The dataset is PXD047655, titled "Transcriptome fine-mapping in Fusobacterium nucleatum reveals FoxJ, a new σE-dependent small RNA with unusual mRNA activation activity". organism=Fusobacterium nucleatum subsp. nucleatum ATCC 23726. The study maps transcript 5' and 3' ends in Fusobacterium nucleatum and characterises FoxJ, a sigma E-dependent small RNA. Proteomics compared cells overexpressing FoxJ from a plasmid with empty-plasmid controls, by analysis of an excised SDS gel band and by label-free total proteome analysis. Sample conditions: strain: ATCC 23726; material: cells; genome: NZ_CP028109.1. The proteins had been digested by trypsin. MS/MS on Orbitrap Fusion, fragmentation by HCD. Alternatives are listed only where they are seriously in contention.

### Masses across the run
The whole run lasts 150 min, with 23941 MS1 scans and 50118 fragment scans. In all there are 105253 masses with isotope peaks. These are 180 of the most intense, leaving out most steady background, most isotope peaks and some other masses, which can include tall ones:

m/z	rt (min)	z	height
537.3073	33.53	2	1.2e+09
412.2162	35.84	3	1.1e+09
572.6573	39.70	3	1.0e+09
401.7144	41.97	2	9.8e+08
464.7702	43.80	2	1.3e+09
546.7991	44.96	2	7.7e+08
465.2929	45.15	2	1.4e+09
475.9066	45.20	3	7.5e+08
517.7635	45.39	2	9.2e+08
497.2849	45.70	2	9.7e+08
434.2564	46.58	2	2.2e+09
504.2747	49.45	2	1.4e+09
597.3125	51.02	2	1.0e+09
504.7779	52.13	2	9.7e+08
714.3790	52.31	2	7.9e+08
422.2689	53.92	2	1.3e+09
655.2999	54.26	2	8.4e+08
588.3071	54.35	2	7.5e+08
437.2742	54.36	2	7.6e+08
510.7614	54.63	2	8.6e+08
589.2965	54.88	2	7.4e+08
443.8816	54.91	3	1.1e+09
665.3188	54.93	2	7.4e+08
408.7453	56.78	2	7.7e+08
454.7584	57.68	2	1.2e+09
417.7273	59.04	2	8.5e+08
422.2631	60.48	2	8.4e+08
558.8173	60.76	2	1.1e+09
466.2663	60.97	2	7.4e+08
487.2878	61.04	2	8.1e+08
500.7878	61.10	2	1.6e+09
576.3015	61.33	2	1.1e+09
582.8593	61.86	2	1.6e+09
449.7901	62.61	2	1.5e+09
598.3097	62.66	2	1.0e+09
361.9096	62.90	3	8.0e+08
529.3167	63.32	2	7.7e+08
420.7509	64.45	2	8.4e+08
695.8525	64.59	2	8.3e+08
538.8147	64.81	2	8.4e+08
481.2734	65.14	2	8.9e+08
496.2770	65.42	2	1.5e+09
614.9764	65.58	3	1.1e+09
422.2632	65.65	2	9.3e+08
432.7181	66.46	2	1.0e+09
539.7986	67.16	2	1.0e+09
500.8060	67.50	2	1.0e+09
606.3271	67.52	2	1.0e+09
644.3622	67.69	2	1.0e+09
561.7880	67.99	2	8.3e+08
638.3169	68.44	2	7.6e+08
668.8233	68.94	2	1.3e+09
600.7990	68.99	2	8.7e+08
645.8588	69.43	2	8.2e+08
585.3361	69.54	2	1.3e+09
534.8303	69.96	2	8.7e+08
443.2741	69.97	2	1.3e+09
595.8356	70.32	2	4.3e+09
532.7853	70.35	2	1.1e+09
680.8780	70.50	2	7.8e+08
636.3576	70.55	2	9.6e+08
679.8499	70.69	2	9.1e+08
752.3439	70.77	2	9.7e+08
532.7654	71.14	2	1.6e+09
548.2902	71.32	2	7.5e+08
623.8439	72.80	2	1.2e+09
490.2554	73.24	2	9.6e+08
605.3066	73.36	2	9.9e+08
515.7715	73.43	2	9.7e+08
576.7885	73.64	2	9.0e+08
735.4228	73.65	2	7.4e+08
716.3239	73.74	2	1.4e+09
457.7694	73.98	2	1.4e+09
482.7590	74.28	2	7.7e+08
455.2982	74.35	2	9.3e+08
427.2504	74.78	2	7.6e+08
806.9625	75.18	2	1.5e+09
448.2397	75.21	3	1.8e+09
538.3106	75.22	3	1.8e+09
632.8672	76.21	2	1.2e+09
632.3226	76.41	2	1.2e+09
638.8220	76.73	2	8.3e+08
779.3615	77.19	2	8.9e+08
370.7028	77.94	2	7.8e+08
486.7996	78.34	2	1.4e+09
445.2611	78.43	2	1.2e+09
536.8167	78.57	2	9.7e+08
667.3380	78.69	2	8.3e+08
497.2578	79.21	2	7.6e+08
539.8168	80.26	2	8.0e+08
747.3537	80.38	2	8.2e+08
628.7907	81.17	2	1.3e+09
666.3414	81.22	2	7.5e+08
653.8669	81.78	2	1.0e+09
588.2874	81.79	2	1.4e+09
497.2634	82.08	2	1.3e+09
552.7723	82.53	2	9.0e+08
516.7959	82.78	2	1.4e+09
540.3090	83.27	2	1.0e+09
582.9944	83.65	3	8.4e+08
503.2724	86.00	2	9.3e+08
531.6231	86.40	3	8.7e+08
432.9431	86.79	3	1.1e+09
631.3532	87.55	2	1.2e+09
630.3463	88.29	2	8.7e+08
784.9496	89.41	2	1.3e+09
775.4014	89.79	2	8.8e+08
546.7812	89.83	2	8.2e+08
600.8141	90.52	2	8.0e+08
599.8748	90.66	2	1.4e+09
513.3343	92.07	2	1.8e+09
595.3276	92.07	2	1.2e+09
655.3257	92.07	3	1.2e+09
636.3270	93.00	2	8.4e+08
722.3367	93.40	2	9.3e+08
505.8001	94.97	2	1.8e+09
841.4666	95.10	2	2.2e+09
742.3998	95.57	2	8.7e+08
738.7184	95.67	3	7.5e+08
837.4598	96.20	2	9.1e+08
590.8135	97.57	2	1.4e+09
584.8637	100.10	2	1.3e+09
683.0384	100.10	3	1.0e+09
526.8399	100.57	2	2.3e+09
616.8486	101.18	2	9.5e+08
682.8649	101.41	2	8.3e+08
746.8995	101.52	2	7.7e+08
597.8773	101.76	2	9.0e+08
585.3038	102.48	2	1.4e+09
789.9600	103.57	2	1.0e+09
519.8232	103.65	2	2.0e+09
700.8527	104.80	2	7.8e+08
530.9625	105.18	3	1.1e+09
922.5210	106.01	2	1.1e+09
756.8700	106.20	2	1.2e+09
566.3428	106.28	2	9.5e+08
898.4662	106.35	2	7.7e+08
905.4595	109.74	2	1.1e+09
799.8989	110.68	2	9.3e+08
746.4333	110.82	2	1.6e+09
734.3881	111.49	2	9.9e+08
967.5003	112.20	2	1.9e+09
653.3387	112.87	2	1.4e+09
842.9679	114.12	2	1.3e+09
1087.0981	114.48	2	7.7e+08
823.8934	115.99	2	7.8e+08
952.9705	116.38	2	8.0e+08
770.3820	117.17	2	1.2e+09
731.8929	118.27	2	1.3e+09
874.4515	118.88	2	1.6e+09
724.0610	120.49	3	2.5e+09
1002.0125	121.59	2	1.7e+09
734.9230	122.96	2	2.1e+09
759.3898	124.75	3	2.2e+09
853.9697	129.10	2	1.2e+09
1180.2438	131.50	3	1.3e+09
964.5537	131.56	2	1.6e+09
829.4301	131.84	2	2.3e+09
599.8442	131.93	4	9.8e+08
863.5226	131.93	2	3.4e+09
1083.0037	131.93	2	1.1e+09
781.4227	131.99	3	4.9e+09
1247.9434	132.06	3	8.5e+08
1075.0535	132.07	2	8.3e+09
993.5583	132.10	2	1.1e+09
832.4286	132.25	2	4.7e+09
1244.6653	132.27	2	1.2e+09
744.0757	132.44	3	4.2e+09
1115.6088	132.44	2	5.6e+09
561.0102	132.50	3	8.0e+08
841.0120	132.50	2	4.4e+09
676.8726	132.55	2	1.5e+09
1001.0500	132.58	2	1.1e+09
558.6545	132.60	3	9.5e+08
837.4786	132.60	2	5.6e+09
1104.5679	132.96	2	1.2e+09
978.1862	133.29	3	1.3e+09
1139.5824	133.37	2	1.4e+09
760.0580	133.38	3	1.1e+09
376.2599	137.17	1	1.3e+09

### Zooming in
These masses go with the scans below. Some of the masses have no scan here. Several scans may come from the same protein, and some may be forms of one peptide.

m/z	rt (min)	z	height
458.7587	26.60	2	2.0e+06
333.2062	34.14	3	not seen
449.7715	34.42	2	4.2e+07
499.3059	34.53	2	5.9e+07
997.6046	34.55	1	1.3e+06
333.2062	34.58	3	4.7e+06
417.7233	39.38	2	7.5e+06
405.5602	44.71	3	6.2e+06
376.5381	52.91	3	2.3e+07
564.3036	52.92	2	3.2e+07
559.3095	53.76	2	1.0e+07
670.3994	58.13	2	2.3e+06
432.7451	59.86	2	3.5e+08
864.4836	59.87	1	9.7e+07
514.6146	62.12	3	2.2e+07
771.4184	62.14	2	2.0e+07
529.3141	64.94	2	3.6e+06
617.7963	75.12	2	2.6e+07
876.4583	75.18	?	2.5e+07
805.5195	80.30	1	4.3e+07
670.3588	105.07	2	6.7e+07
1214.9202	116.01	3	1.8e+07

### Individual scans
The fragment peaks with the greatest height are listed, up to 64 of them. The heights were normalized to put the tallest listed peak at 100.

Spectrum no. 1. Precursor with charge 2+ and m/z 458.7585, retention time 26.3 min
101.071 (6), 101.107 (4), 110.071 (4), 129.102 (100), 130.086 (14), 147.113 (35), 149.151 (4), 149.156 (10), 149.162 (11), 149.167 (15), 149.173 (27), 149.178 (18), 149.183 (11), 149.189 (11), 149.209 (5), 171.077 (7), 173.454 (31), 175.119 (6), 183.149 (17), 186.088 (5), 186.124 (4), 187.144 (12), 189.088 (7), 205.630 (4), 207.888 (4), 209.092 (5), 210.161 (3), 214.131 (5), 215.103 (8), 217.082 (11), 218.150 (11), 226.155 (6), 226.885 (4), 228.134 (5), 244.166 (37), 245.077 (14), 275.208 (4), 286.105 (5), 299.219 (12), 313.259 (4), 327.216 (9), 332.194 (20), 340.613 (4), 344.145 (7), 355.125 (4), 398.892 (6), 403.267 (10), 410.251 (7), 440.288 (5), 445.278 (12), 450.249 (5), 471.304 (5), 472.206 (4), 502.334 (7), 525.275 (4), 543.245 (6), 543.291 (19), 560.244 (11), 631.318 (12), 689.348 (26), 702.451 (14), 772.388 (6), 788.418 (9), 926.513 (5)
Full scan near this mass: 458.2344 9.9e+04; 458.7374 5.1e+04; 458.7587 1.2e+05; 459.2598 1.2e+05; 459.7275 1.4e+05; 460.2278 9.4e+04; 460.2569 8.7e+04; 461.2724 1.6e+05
What it could be:
1) KVDELNAK (confident, 99%)
Fragment ions: {"101.107": "a1", "129.102": "y1-H2O", "130.086": "y1-NH3", "147.113": "y1", "210.161": "b2-H2O", "218.150": "y2", "332.194": "y3", "445.278": "y4", "450.249": "p-NH3++", "689.348": "y6", "788.418": "y7"}

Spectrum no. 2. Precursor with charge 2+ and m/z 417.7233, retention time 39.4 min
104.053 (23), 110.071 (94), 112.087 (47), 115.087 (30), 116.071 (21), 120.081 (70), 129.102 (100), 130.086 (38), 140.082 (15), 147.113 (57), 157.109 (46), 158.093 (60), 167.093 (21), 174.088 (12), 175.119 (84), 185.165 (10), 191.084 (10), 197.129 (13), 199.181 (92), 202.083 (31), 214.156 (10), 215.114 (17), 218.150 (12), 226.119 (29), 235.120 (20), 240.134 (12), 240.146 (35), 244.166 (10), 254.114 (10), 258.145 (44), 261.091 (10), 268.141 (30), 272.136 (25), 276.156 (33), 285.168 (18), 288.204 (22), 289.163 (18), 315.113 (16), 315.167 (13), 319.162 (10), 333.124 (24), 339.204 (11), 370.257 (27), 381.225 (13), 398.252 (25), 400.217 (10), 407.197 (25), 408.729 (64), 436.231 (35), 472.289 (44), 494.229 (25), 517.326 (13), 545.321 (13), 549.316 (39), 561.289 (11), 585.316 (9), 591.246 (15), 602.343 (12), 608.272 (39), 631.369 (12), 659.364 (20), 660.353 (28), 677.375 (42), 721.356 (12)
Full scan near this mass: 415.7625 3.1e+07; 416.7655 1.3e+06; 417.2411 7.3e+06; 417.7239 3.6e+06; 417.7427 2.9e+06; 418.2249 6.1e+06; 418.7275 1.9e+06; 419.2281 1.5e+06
What it could be:
1) LINSMEK (confident, 99%)
Fragment ions: {"104.053": "immonium M", "129.102": "y1-H2O", "130.086": "y1-NH3", "147.113": "y1", "199.181": "a2", "258.145": "y2-H2O", "276.156": "y2", "315.113": "int(NSM-H2O)", "315.167": "int(INS)", "333.124": "int(NSM)", "407.197": "y3", "494.229": "y4", "591.246": "y5-NH3", "608.272": "y5", "721.356": "y6"}
Further peaks fit a co-eluting peptide: RQIFGGR, 2+, precursor 417.24. Ions: y1 175.119, b2 285.168, y3 289.163, b3 398.252, y4 436.231, b4 545.321, y5 549.316, b5 602.343, b6 659.364, y6 677.375

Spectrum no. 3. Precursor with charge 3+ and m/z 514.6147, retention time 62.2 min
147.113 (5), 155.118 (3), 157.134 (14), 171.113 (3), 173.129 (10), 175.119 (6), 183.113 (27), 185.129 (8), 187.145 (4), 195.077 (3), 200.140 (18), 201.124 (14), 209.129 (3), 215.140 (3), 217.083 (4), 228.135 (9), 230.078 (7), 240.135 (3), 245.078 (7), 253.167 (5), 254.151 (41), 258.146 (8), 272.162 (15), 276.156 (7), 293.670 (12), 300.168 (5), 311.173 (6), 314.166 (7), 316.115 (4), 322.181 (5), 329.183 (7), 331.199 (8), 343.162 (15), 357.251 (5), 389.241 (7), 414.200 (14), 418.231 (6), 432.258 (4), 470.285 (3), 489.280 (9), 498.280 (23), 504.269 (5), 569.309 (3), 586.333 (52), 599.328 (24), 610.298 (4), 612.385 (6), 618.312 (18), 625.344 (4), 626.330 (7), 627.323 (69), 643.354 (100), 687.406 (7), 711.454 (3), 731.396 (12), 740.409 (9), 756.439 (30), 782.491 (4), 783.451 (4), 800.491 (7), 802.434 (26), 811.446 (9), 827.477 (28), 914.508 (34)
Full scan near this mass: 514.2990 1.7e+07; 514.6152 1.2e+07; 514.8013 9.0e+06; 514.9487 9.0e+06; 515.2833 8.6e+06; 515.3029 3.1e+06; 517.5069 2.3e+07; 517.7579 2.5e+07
What it could be:
1) IRNNEIAINDIEK (confident, 99%)
Fragment ions: {"147.113": "y1", "253.167": "b2-NH3", "258.146": "y2-H2O", "276.156": "y2", "314.166": "b5++", "343.162": "int(IND)", "389.241": "y3", "414.200": "int(AIND)", "470.285": "a4", "498.280": "b4", "504.269": "y4", "599.328": "a5", "610.298": "b5-NH3", "618.312": "y5", "627.323": "b5", "731.396": "y6", "740.409": "b6", "783.451": "a7", "802.434": "y7", "811.446": "b7"}
Further peaks fit a co-eluting peptide: ISALGPGGLSR, 2+, precursor 514.30. Ions: y1 175.119, b2 201.124, b3 272.162, y4 432.258, y5 489.280, y6 586.333, y7 643.354, y8 756.439, y9 827.477, y10 914.508

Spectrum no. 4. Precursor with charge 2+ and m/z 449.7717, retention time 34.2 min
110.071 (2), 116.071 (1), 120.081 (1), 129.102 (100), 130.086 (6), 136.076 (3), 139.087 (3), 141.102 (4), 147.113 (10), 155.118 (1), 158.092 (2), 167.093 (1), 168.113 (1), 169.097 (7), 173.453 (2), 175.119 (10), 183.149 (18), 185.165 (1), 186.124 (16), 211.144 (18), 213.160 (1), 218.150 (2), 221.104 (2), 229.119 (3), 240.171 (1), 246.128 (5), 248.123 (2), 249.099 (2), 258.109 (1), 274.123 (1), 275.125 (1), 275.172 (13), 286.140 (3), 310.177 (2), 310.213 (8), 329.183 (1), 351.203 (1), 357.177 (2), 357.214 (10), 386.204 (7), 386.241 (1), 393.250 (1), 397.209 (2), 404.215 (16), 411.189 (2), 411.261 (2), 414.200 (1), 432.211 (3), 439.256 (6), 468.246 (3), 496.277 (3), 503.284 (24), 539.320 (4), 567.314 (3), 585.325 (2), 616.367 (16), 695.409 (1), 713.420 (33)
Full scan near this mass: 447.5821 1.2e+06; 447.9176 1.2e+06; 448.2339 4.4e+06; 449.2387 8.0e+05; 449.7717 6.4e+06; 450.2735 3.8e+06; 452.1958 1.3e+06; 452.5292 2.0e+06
What it could be:
1) GKPLVEGAK (confident, 99%)
Fragment ions: {"129.102": "y1-H2O", "130.086": "y1-NH3", "147.113": "y1", "168.113": "b2-H2O", "169.097": "b2-NH3", "183.149": "int(PL-CO)", "185.165": "int(LV-CO)", "186.124": "b2", "211.144": "int(PL)", "213.160": "int(LV)", "218.150": "y2", "229.119": "int(VE)", "258.109": "int(EGA)", "275.172": "y3", "286.140": "int(VEG)", "310.213": "int(PLV)", "357.177": "int(VEGA)", "357.214": "y7++", "386.204": "y4-H2O", "404.215": "y4", "439.256": "int(PLVE)", "496.277": "int(PLVEG)", "503.284": "y5", "567.314": "int(PLVEGA)", "616.367": "y6", "695.409": "y7-H2O", "713.420": "y7"}

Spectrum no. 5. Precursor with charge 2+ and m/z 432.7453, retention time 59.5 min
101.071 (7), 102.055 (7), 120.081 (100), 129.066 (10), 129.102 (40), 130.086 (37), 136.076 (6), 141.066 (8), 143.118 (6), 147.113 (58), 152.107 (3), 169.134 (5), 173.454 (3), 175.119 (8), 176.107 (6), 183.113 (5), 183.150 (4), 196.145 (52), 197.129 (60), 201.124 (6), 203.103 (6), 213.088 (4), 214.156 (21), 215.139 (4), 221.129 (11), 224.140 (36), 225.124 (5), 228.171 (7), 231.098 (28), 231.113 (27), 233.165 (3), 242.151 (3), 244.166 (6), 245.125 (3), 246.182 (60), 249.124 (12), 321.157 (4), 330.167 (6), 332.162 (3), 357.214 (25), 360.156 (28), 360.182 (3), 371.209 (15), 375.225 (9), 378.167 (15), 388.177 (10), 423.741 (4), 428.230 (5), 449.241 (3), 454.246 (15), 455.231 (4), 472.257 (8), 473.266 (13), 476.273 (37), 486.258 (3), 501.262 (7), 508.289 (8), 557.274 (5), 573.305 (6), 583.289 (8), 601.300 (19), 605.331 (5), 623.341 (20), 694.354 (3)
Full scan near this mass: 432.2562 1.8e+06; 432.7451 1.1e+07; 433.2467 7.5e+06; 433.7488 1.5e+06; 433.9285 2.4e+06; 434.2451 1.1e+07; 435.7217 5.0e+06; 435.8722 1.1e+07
What it could be:
1) QLFTEVK (confident, 99%)
Fragment ions: {"101.071": "a1", "102.055": "immonium E", "120.081": "immonium F", "129.102": "y1-H2O", "130.086": "y1-NH3", "147.113": "y1", "203.103": "int(TE-CO)", "213.088": "int(TE-H2O)", "214.156": "a2", "221.129": "int(FT-CO)", "224.140": "b2-H2O", "225.124": "b2-NH3", "228.171": "y2-H2O", "231.098": "int(TE)", "231.113": "int(FT-H2O)", "242.151": "b2", "246.182": "y2", "249.124": "int(FT)", "330.167": "int(TEV)", "357.214": "y3-H2O", "360.156": "int(FTE-H2O)", "371.209": "b3-H2O", "375.225": "y3", "378.167": "int(FTE)", "423.741": "p-H2O++", "472.257": "b4-H2O", "476.273": "y4", "601.300": "b5-H2O", "605.331": "y5-H2O", "623.341": "y5"}
Further peaks fit a co-eluting peptide: RAC[+57.0215]LVADGIYR, 3+, precursor 431.90. Ions: y1 175.119, b3 388.177, b4 501.262, y4 508.289, y6 694.354

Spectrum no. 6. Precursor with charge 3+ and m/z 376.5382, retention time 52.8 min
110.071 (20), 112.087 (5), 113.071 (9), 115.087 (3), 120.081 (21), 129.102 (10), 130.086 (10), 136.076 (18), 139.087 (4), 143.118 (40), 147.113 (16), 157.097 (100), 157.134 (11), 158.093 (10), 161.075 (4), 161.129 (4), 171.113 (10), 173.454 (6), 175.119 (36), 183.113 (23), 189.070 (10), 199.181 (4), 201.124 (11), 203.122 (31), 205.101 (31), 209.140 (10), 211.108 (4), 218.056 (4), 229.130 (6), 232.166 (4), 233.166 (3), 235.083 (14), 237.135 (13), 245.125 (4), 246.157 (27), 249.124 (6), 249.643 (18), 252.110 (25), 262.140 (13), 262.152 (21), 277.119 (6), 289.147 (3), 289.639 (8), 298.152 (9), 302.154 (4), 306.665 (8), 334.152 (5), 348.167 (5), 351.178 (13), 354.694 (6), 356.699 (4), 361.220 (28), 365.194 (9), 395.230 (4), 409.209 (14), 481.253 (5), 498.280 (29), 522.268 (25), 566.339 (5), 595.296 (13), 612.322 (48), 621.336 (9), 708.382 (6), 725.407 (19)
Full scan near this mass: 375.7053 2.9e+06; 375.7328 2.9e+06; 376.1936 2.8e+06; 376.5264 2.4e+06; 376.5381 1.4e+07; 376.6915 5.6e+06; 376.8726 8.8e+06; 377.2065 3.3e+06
What it could be:
1) TMGLINHVSR (confident, 99%)
Fragment ions: {"110.071": "immonium H", "112.087": "immonium R-NH3", "158.093": "y1-NH3", "175.119": "y1", "205.101": "a2", "245.125": "y2-NH3", "249.643": "y4++", "262.152": "y2", "298.152": "y5-NH3++", "302.154": "int(MGL)", "306.665": "y5++", "351.178": "int(NHV)", "354.694": "y6-NH3++", "361.220": "y3", "365.194": "int(INH)", "481.253": "y4-NH3", "498.280": "y4", "595.296": "y5-NH3", "612.322": "y5", "708.382": "y6-NH3", "725.407": "y6"}

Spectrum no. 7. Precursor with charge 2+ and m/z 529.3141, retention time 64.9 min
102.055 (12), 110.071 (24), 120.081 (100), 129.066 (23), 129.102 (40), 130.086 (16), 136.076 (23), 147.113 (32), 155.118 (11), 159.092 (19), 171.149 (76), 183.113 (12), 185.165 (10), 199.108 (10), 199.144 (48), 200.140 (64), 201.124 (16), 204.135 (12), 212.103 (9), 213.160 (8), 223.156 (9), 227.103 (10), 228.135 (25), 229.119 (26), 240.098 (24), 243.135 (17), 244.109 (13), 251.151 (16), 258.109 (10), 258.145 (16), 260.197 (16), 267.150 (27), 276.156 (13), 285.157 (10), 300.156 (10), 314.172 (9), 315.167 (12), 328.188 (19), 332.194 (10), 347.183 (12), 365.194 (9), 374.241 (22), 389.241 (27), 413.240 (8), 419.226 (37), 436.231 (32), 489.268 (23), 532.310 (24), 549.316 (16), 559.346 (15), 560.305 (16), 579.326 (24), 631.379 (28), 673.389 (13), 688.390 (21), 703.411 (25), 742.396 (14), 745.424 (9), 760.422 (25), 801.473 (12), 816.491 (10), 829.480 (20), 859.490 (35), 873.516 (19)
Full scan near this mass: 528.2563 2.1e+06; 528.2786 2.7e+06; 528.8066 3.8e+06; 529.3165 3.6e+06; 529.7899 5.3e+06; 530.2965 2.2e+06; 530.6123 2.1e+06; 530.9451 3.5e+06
What it could be:
1) VVVEVLSQGK (confident, 99%)
Fragment ions: {"102.055": "immonium E", "129.102": "y1-H2O", "130.086": "y1-NH3", "147.113": "y1", "171.149": "a2", "199.144": "b2", "204.135": "y2", "258.145": "y5-NH3++", "315.167": "y3-NH3", "328.188": "int(VVE)", "332.194": "y3", "419.226": "y4", "532.310": "y5", "631.379": "y6", "760.422": "y7", "859.490": "y8"}
Further peaks fit a co-eluting peptide: NIGVIADGGIK, 2+, precursor 528.81. Ions: b2 228.135, y2 260.197, b3 285.157, y4 374.241, y5 489.268, y6 560.305, y7 673.389, y9 829.480

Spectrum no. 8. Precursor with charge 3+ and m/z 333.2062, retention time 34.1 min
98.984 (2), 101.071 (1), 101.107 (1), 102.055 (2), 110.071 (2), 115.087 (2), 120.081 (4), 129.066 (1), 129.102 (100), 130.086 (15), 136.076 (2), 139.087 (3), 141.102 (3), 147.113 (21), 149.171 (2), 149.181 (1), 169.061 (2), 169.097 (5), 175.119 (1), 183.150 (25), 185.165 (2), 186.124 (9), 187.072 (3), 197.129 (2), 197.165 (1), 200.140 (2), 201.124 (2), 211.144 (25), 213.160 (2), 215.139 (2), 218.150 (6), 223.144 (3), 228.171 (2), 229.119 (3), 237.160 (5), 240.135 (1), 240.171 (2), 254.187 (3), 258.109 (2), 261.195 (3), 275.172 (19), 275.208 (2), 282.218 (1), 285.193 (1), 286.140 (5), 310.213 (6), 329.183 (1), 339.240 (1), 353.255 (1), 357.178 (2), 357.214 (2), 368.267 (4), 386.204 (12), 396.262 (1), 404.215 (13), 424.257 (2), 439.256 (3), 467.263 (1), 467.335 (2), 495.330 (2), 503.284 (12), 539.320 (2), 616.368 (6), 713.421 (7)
Relative to scan 4, the neutral mass is about 99.07 Da heavier. The peaks in common include scan 4's y1, y2, y3, y4, y5, y6, y7 and y7++. Moved by the same mass: that scan's b2 to 285.193 (b3 here).
What it could be:
1) VGKPLVEGAK (confident, 99%)
Fragment ions: {"101.071": "int(GA-CO)", "101.107": "immonium K", "102.055": "immonium E", "129.066": "int(GA)", "129.102": "a2", "130.086": "y1-NH3", "139.087": "b2-H2O", "147.113": "y1", "169.061": "int(EG-H2O)", "183.150": "int(PL-CO)", "185.165": "int(LV-CO)", "186.124": "int(GK)", "187.072": "int(EG)", "200.140": "y2-H2O", "201.124": "y2-NH3", "211.144": "int(PL)", "213.160": "int(LV)", "218.150": "y2", "229.119": "int(VE)", "258.109": "int(EGA)", "275.172": "y3", "285.193": "b3", "286.140": "int(VEG)", "310.213": "int(PLV)", "339.240": "int(KPL)", "357.178": "int(VEGA)", "357.214": "y7++", "386.204": "y4-H2O", "396.262": "int(GKPL)", "404.215": "y4", "439.256": "int(PLVE)", "467.335": "a5", "495.330": "b5", "503.284": "y5", "616.368": "y6", "713.421": "y7"}

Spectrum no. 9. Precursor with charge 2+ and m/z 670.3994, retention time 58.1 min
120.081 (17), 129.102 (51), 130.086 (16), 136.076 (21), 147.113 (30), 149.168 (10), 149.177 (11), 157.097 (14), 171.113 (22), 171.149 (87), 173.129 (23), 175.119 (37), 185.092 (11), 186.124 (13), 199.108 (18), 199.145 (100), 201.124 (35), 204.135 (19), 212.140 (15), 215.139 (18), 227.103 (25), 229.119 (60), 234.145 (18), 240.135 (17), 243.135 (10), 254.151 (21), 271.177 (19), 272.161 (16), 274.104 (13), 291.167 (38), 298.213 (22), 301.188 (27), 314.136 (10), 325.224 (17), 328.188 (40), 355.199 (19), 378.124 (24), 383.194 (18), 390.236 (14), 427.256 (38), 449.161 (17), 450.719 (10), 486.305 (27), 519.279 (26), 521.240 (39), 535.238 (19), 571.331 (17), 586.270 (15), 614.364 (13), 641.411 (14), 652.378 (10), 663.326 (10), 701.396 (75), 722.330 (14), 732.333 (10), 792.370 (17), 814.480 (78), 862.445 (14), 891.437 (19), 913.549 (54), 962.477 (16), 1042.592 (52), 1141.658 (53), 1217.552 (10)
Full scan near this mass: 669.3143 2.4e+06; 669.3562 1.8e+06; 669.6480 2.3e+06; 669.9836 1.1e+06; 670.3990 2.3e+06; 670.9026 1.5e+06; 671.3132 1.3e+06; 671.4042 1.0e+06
Compared with scan 7, this peptide measures about 282.17 Da heavier. Shared peaks include scan 7's b2 and y1. Shifted by that mass: that scan's y2 to 486.305 (y5 here), y3 to 614.364 (y6 here), y4 to 701.396 (y7 here), y5 to 814.480 (y8 here), y6 to 913.549 (y9 here).
What it could be:
1) VVVEVLSQGKGPK (confident, 98%)
Fragment ions: {"129.102": "y1-H2O", "130.086": "y1-NH3", "147.113": "y1", "171.149": "a2", "173.129": "int(LS-CO)", "186.124": "int(GK)", "199.145": "b2", "201.124": "int(LS)", "229.119": "int(VE)", "298.213": "b3", "301.188": "y3", "328.188": "int(VVE)", "427.256": "b4", "486.305": "y5", "571.331": "y11++", "614.364": "y6", "701.396": "y7", "814.480": "y8", "913.549": "y9", "1042.592": "y10", "1141.658": "y11"}

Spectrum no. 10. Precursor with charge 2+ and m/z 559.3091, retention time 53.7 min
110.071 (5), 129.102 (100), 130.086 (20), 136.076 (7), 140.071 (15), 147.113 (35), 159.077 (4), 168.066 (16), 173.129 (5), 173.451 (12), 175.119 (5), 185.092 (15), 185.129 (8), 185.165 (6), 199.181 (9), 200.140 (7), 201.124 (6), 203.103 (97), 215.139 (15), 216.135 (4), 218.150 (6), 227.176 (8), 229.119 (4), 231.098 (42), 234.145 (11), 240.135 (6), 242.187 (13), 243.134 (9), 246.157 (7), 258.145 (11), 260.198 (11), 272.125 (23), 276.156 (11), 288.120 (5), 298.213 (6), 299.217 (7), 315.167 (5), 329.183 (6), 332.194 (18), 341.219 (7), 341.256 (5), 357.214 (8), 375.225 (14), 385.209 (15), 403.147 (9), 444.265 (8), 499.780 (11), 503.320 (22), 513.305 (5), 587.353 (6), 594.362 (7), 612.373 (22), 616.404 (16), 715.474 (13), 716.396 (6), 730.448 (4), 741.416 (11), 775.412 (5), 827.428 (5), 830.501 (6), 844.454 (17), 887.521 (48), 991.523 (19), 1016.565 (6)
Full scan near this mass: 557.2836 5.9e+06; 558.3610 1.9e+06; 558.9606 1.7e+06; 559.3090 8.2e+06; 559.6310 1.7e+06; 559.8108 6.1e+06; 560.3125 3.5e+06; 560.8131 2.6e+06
What it could be:
1) TEGDVLKVEK (confident, 99%)
Fragment ions: {"129.102": "y1-H2O", "130.086": "y1-NH3", "147.113": "y1", "201.124": "int(VE-CO)", "203.103": "a2", "229.119": "int(VE)", "231.098": "b2", "242.187": "int(LK)", "258.145": "y2-H2O", "272.125": "int(GDV)", "276.156": "y2", "288.120": "b3", "341.256": "int(VLK)", "357.214": "y3-H2O", "375.225": "y3", "385.209": "int(GDVL)", "403.147": "b4", "444.265": "y8++", "499.780": "y9-H2O++", "503.320": "y4", "616.404": "y5", "715.474": "y6", "830.501": "y7", "887.521": "y8", "1016.565": "y9"}

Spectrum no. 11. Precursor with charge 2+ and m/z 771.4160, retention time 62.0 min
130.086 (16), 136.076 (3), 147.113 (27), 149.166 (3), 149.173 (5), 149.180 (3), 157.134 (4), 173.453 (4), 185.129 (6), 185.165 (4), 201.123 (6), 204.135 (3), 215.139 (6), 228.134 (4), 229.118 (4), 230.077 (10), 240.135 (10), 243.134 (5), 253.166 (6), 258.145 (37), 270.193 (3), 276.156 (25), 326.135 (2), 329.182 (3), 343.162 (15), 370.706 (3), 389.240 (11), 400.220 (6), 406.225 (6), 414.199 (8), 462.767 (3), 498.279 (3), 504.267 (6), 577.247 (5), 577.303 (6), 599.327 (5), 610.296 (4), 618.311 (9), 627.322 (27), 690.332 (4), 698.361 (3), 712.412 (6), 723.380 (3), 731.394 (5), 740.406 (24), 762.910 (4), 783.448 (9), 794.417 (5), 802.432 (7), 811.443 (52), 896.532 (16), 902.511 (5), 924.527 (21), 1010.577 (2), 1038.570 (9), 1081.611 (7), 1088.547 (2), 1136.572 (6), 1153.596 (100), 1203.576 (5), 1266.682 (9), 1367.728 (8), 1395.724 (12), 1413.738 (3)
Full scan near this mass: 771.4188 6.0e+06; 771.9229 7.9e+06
The same neutral mass as scan 3, in a different charge state and at about the same time. Shared peaks include that scan's b7, y1, y2, y3, y4, y5, y6 and y7.
What it could be:
1) IRNNEIAINDIEK (confident, 99%)
Fragment ions: {"130.086": "y1-NH3", "147.113": "y1", "157.134": "int(IA-CO)", "185.129": "int(IA)", "201.123": "int(DI-CO)", "215.139": "int(EI-CO)", "228.134": "int(IN)", "229.118": "int(DI)", "230.077": "int(ND)", "243.134": "int(EI)", "253.166": "b2-NH3", "258.145": "y2-H2O", "270.193": "b2", "276.156": "y2", "343.162": "int(IND)", "370.706": "b6++", "389.240": "y3", "406.225": "b7++", "414.199": "int(AIND)", "462.767": "b8++", "498.279": "b4", "504.267": "y4", "577.303": "b10++", "599.327": "a5", "610.296": "b5-NH3", "618.311": "y5", "627.322": "b5", "698.361": "b12++", "712.412": "a6", "723.380": "b6-NH3", "731.394": "y6", "740.406": "b6", "762.910": "p-NH3++", "783.448": "a7", "794.417": "b7-NH3", "802.432": "y7", "811.443": "b7", "896.532": "a8", "924.527": "b8", "1010.577": "a9", "1038.570": "b9", "1136.572": "b10-NH3", "1153.596": "b10", "1266.682": "b11", "1367.728": "a12", "1395.724": "b12"}

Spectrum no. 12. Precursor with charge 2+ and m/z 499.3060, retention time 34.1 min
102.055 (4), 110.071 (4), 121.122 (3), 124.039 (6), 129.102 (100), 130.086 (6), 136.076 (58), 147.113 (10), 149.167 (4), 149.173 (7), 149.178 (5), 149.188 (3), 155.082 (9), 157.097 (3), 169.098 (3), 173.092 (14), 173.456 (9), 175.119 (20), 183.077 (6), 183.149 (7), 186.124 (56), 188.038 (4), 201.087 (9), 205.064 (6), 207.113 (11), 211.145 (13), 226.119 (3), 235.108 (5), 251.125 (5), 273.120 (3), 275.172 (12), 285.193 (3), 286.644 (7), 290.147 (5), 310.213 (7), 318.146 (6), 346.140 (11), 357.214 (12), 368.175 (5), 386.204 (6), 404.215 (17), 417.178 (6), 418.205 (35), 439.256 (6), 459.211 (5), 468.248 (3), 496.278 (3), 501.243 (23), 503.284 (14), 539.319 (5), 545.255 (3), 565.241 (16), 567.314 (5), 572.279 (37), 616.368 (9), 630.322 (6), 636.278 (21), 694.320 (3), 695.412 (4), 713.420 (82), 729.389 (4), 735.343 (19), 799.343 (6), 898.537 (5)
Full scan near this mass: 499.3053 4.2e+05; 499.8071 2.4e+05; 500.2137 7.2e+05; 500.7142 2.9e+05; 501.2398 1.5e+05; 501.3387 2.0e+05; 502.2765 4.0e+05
Same neutral mass as scan 8, at another charge and at about the same time. Recurring here: that scan's b3, y1, y3, y4, y5, y6, y7 and y7++.
What it could be:
1) VGKPLVEGAK (confident, 99%)
Fragment ions: {"102.055": "immonium E", "129.102": "a2", "130.086": "y1-NH3", "147.113": "y1", "157.097": "b2", "275.172": "y3", "285.193": "b3", "310.213": "int(PLV)", "357.214": "y7++", "386.204": "y4-H2O", "404.215": "y4", "439.256": "int(PLVE)", "496.278": "int(PLVEG)", "503.284": "y5", "567.314": "int(PLVEGA)", "616.368": "y6", "695.412": "y7-H2O", "713.420": "y7", "898.537": "y9"}

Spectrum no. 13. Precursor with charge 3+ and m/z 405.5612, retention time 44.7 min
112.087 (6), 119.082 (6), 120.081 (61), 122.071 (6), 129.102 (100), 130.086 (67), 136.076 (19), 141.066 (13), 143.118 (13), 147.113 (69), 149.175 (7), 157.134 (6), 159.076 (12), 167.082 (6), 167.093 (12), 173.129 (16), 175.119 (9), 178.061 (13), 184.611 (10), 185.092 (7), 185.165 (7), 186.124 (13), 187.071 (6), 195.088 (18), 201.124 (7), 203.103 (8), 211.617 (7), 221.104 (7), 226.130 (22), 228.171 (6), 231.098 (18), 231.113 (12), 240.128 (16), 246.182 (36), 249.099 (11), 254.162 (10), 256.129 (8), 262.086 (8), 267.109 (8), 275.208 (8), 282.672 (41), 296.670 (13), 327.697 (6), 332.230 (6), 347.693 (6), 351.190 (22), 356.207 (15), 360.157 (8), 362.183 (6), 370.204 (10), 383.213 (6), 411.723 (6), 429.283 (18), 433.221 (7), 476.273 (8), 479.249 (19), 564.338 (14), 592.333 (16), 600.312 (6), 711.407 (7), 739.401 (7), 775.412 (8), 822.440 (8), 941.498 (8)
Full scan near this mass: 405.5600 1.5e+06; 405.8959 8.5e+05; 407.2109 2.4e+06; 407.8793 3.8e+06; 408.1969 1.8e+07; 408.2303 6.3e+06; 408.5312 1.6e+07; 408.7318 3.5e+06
Against scan 5, the neutral mass is about 350.19 Da heavier. Shared peaks include that scan's y1, y2 and y4. Shifted by that mass: that scan's b2 to 592.333 (b5 here).
What it could be:
1) GHRQLFTEVK (confident, 99%)
Fragment ions: {"112.087": "immonium R-NH3", "120.081": "immonium F", "129.102": "y1-H2O", "130.086": "y1-NH3", "147.113": "y1", "167.093": "a2", "195.088": "b2", "203.103": "int(TE-CO)", "228.171": "y2-H2O", "231.098": "int(TE)", "240.128": "b4++", "246.182": "y2", "296.670": "b5++", "351.190": "b3", "370.204": "b6++", "411.723": "b7-H2O++", "476.273": "y4", "479.249": "b4", "564.338": "a5", "592.333": "b5", "711.407": "a6", "739.401": "b6", "822.440": "b7-H2O"}

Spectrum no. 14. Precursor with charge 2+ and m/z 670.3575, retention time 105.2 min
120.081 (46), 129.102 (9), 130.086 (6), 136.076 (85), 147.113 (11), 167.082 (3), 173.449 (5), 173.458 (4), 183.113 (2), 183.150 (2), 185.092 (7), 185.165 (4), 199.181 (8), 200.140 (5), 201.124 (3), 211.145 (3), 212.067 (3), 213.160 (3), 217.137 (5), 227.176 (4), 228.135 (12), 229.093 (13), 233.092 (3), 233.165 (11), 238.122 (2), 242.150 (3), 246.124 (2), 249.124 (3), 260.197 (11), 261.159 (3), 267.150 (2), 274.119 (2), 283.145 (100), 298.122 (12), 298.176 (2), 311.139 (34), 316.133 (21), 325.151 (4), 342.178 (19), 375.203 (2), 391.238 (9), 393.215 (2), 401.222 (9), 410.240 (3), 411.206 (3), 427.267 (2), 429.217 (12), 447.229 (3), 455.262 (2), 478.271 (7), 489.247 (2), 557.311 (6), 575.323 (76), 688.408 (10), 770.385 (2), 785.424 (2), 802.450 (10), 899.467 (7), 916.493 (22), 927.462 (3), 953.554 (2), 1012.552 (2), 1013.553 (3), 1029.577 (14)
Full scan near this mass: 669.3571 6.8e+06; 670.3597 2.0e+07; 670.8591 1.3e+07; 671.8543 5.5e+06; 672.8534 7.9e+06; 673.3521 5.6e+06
What it could be:
1) YFINNLPSMLK (confident, 99%)
Fragment ions: {"120.081": "immonium F", "129.102": "y1-H2O", "130.086": "y1-NH3", "136.076": "immonium Y", "147.113": "y1", "167.082": "int(PS-H2O)", "183.150": "int(LP-CO)", "185.092": "int(PS)", "200.140": "int(IN-CO)", "211.145": "int(LP)", "228.135": "int(IN)", "229.093": "int(NN)", "233.165": "int(FI-CO)", "260.197": "y2", "261.159": "int(FI)", "283.145": "a2", "298.122": "int(PSM-H2O)", "298.176": "int(LPS)", "311.139": "b2", "316.133": "int(PSM)", "342.178": "int(INN)", "375.203": "int(FIN)", "391.238": "y3", "393.215": "y7-NH3++", "429.217": "int(LPSM)", "455.262": "int(INNL)", "478.271": "y4", "489.247": "int(FINN)", "557.311": "y5-H2O", "575.323": "y5", "688.408": "y6", "785.424": "y7-NH3", "802.450": "y7", "899.467": "y8-NH3", "916.493": "y8", "1012.552": "y9-NH3", "1013.553": "y9-NH3 isotope", "1029.577": "y9"}

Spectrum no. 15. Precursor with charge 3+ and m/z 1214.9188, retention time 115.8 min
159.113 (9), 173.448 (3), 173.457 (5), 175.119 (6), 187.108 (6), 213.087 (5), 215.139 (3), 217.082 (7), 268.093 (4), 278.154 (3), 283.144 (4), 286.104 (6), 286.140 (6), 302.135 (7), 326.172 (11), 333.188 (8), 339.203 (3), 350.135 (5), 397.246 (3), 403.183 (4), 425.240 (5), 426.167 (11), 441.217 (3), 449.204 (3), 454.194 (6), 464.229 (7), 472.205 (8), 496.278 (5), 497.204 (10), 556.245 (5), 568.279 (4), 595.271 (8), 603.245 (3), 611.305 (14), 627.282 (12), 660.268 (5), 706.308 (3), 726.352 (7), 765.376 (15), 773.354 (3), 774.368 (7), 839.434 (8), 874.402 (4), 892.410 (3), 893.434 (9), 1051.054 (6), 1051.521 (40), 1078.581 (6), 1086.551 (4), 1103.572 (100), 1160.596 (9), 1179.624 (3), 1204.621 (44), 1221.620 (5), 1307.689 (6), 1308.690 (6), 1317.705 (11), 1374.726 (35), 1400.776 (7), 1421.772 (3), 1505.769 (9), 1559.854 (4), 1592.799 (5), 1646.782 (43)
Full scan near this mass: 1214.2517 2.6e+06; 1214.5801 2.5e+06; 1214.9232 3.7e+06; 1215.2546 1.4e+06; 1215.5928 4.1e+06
What it could be: none found

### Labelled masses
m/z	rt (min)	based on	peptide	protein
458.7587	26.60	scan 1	KVDELNAK	hrcA
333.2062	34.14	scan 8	VGKPLVEGAK	rplU
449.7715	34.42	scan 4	GKPLVEGAK	rplU
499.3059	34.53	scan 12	VGKPLVEGAK	rplU
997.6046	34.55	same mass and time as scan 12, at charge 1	VGKPLVEGAK	rplU
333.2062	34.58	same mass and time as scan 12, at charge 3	VGKPLVEGAK	rplU
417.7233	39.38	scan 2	LINSMEK	hrcA
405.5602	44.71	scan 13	GHRQLFTEVK	rplU
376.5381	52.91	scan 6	TMGLINHVSR	hrcA
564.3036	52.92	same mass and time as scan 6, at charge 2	TMGLINHVSR	hrcA
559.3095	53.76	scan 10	TEGDVLKVEK	rplU
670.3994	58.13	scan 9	VVVEVLSQGKGPK	rplU
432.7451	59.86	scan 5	QLFTEVK	rplU
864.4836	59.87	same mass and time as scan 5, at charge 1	QLFTEVK	rplU
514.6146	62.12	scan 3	IRNNEIAINDIEK	hrcA
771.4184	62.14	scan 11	IRNNEIAINDIEK	hrcA
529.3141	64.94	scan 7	VVVEVLSQGK	rplU
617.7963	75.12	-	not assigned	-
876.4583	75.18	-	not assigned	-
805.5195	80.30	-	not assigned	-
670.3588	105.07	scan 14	YFINNLPSMLK	hrcA
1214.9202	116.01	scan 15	not assigned	-

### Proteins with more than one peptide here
- Scans 1, 2, 3, 6, 11 and 14: 5 peptides of Heat-inducible transcription repressor HrcA (hrcA, Q8RH08). These scans cover residues 189-209, 230-240, 325-334 and 339-345 of its 351 residues.
- Scans 4, 5, 7, 8, 9, 10, 12 and 13: 7 peptides of Large ribosomal subunit protein bL21 (rplU, Q8REI5). These scans cover residues 15-24, 50-72 and 89-98 of its 104 residues.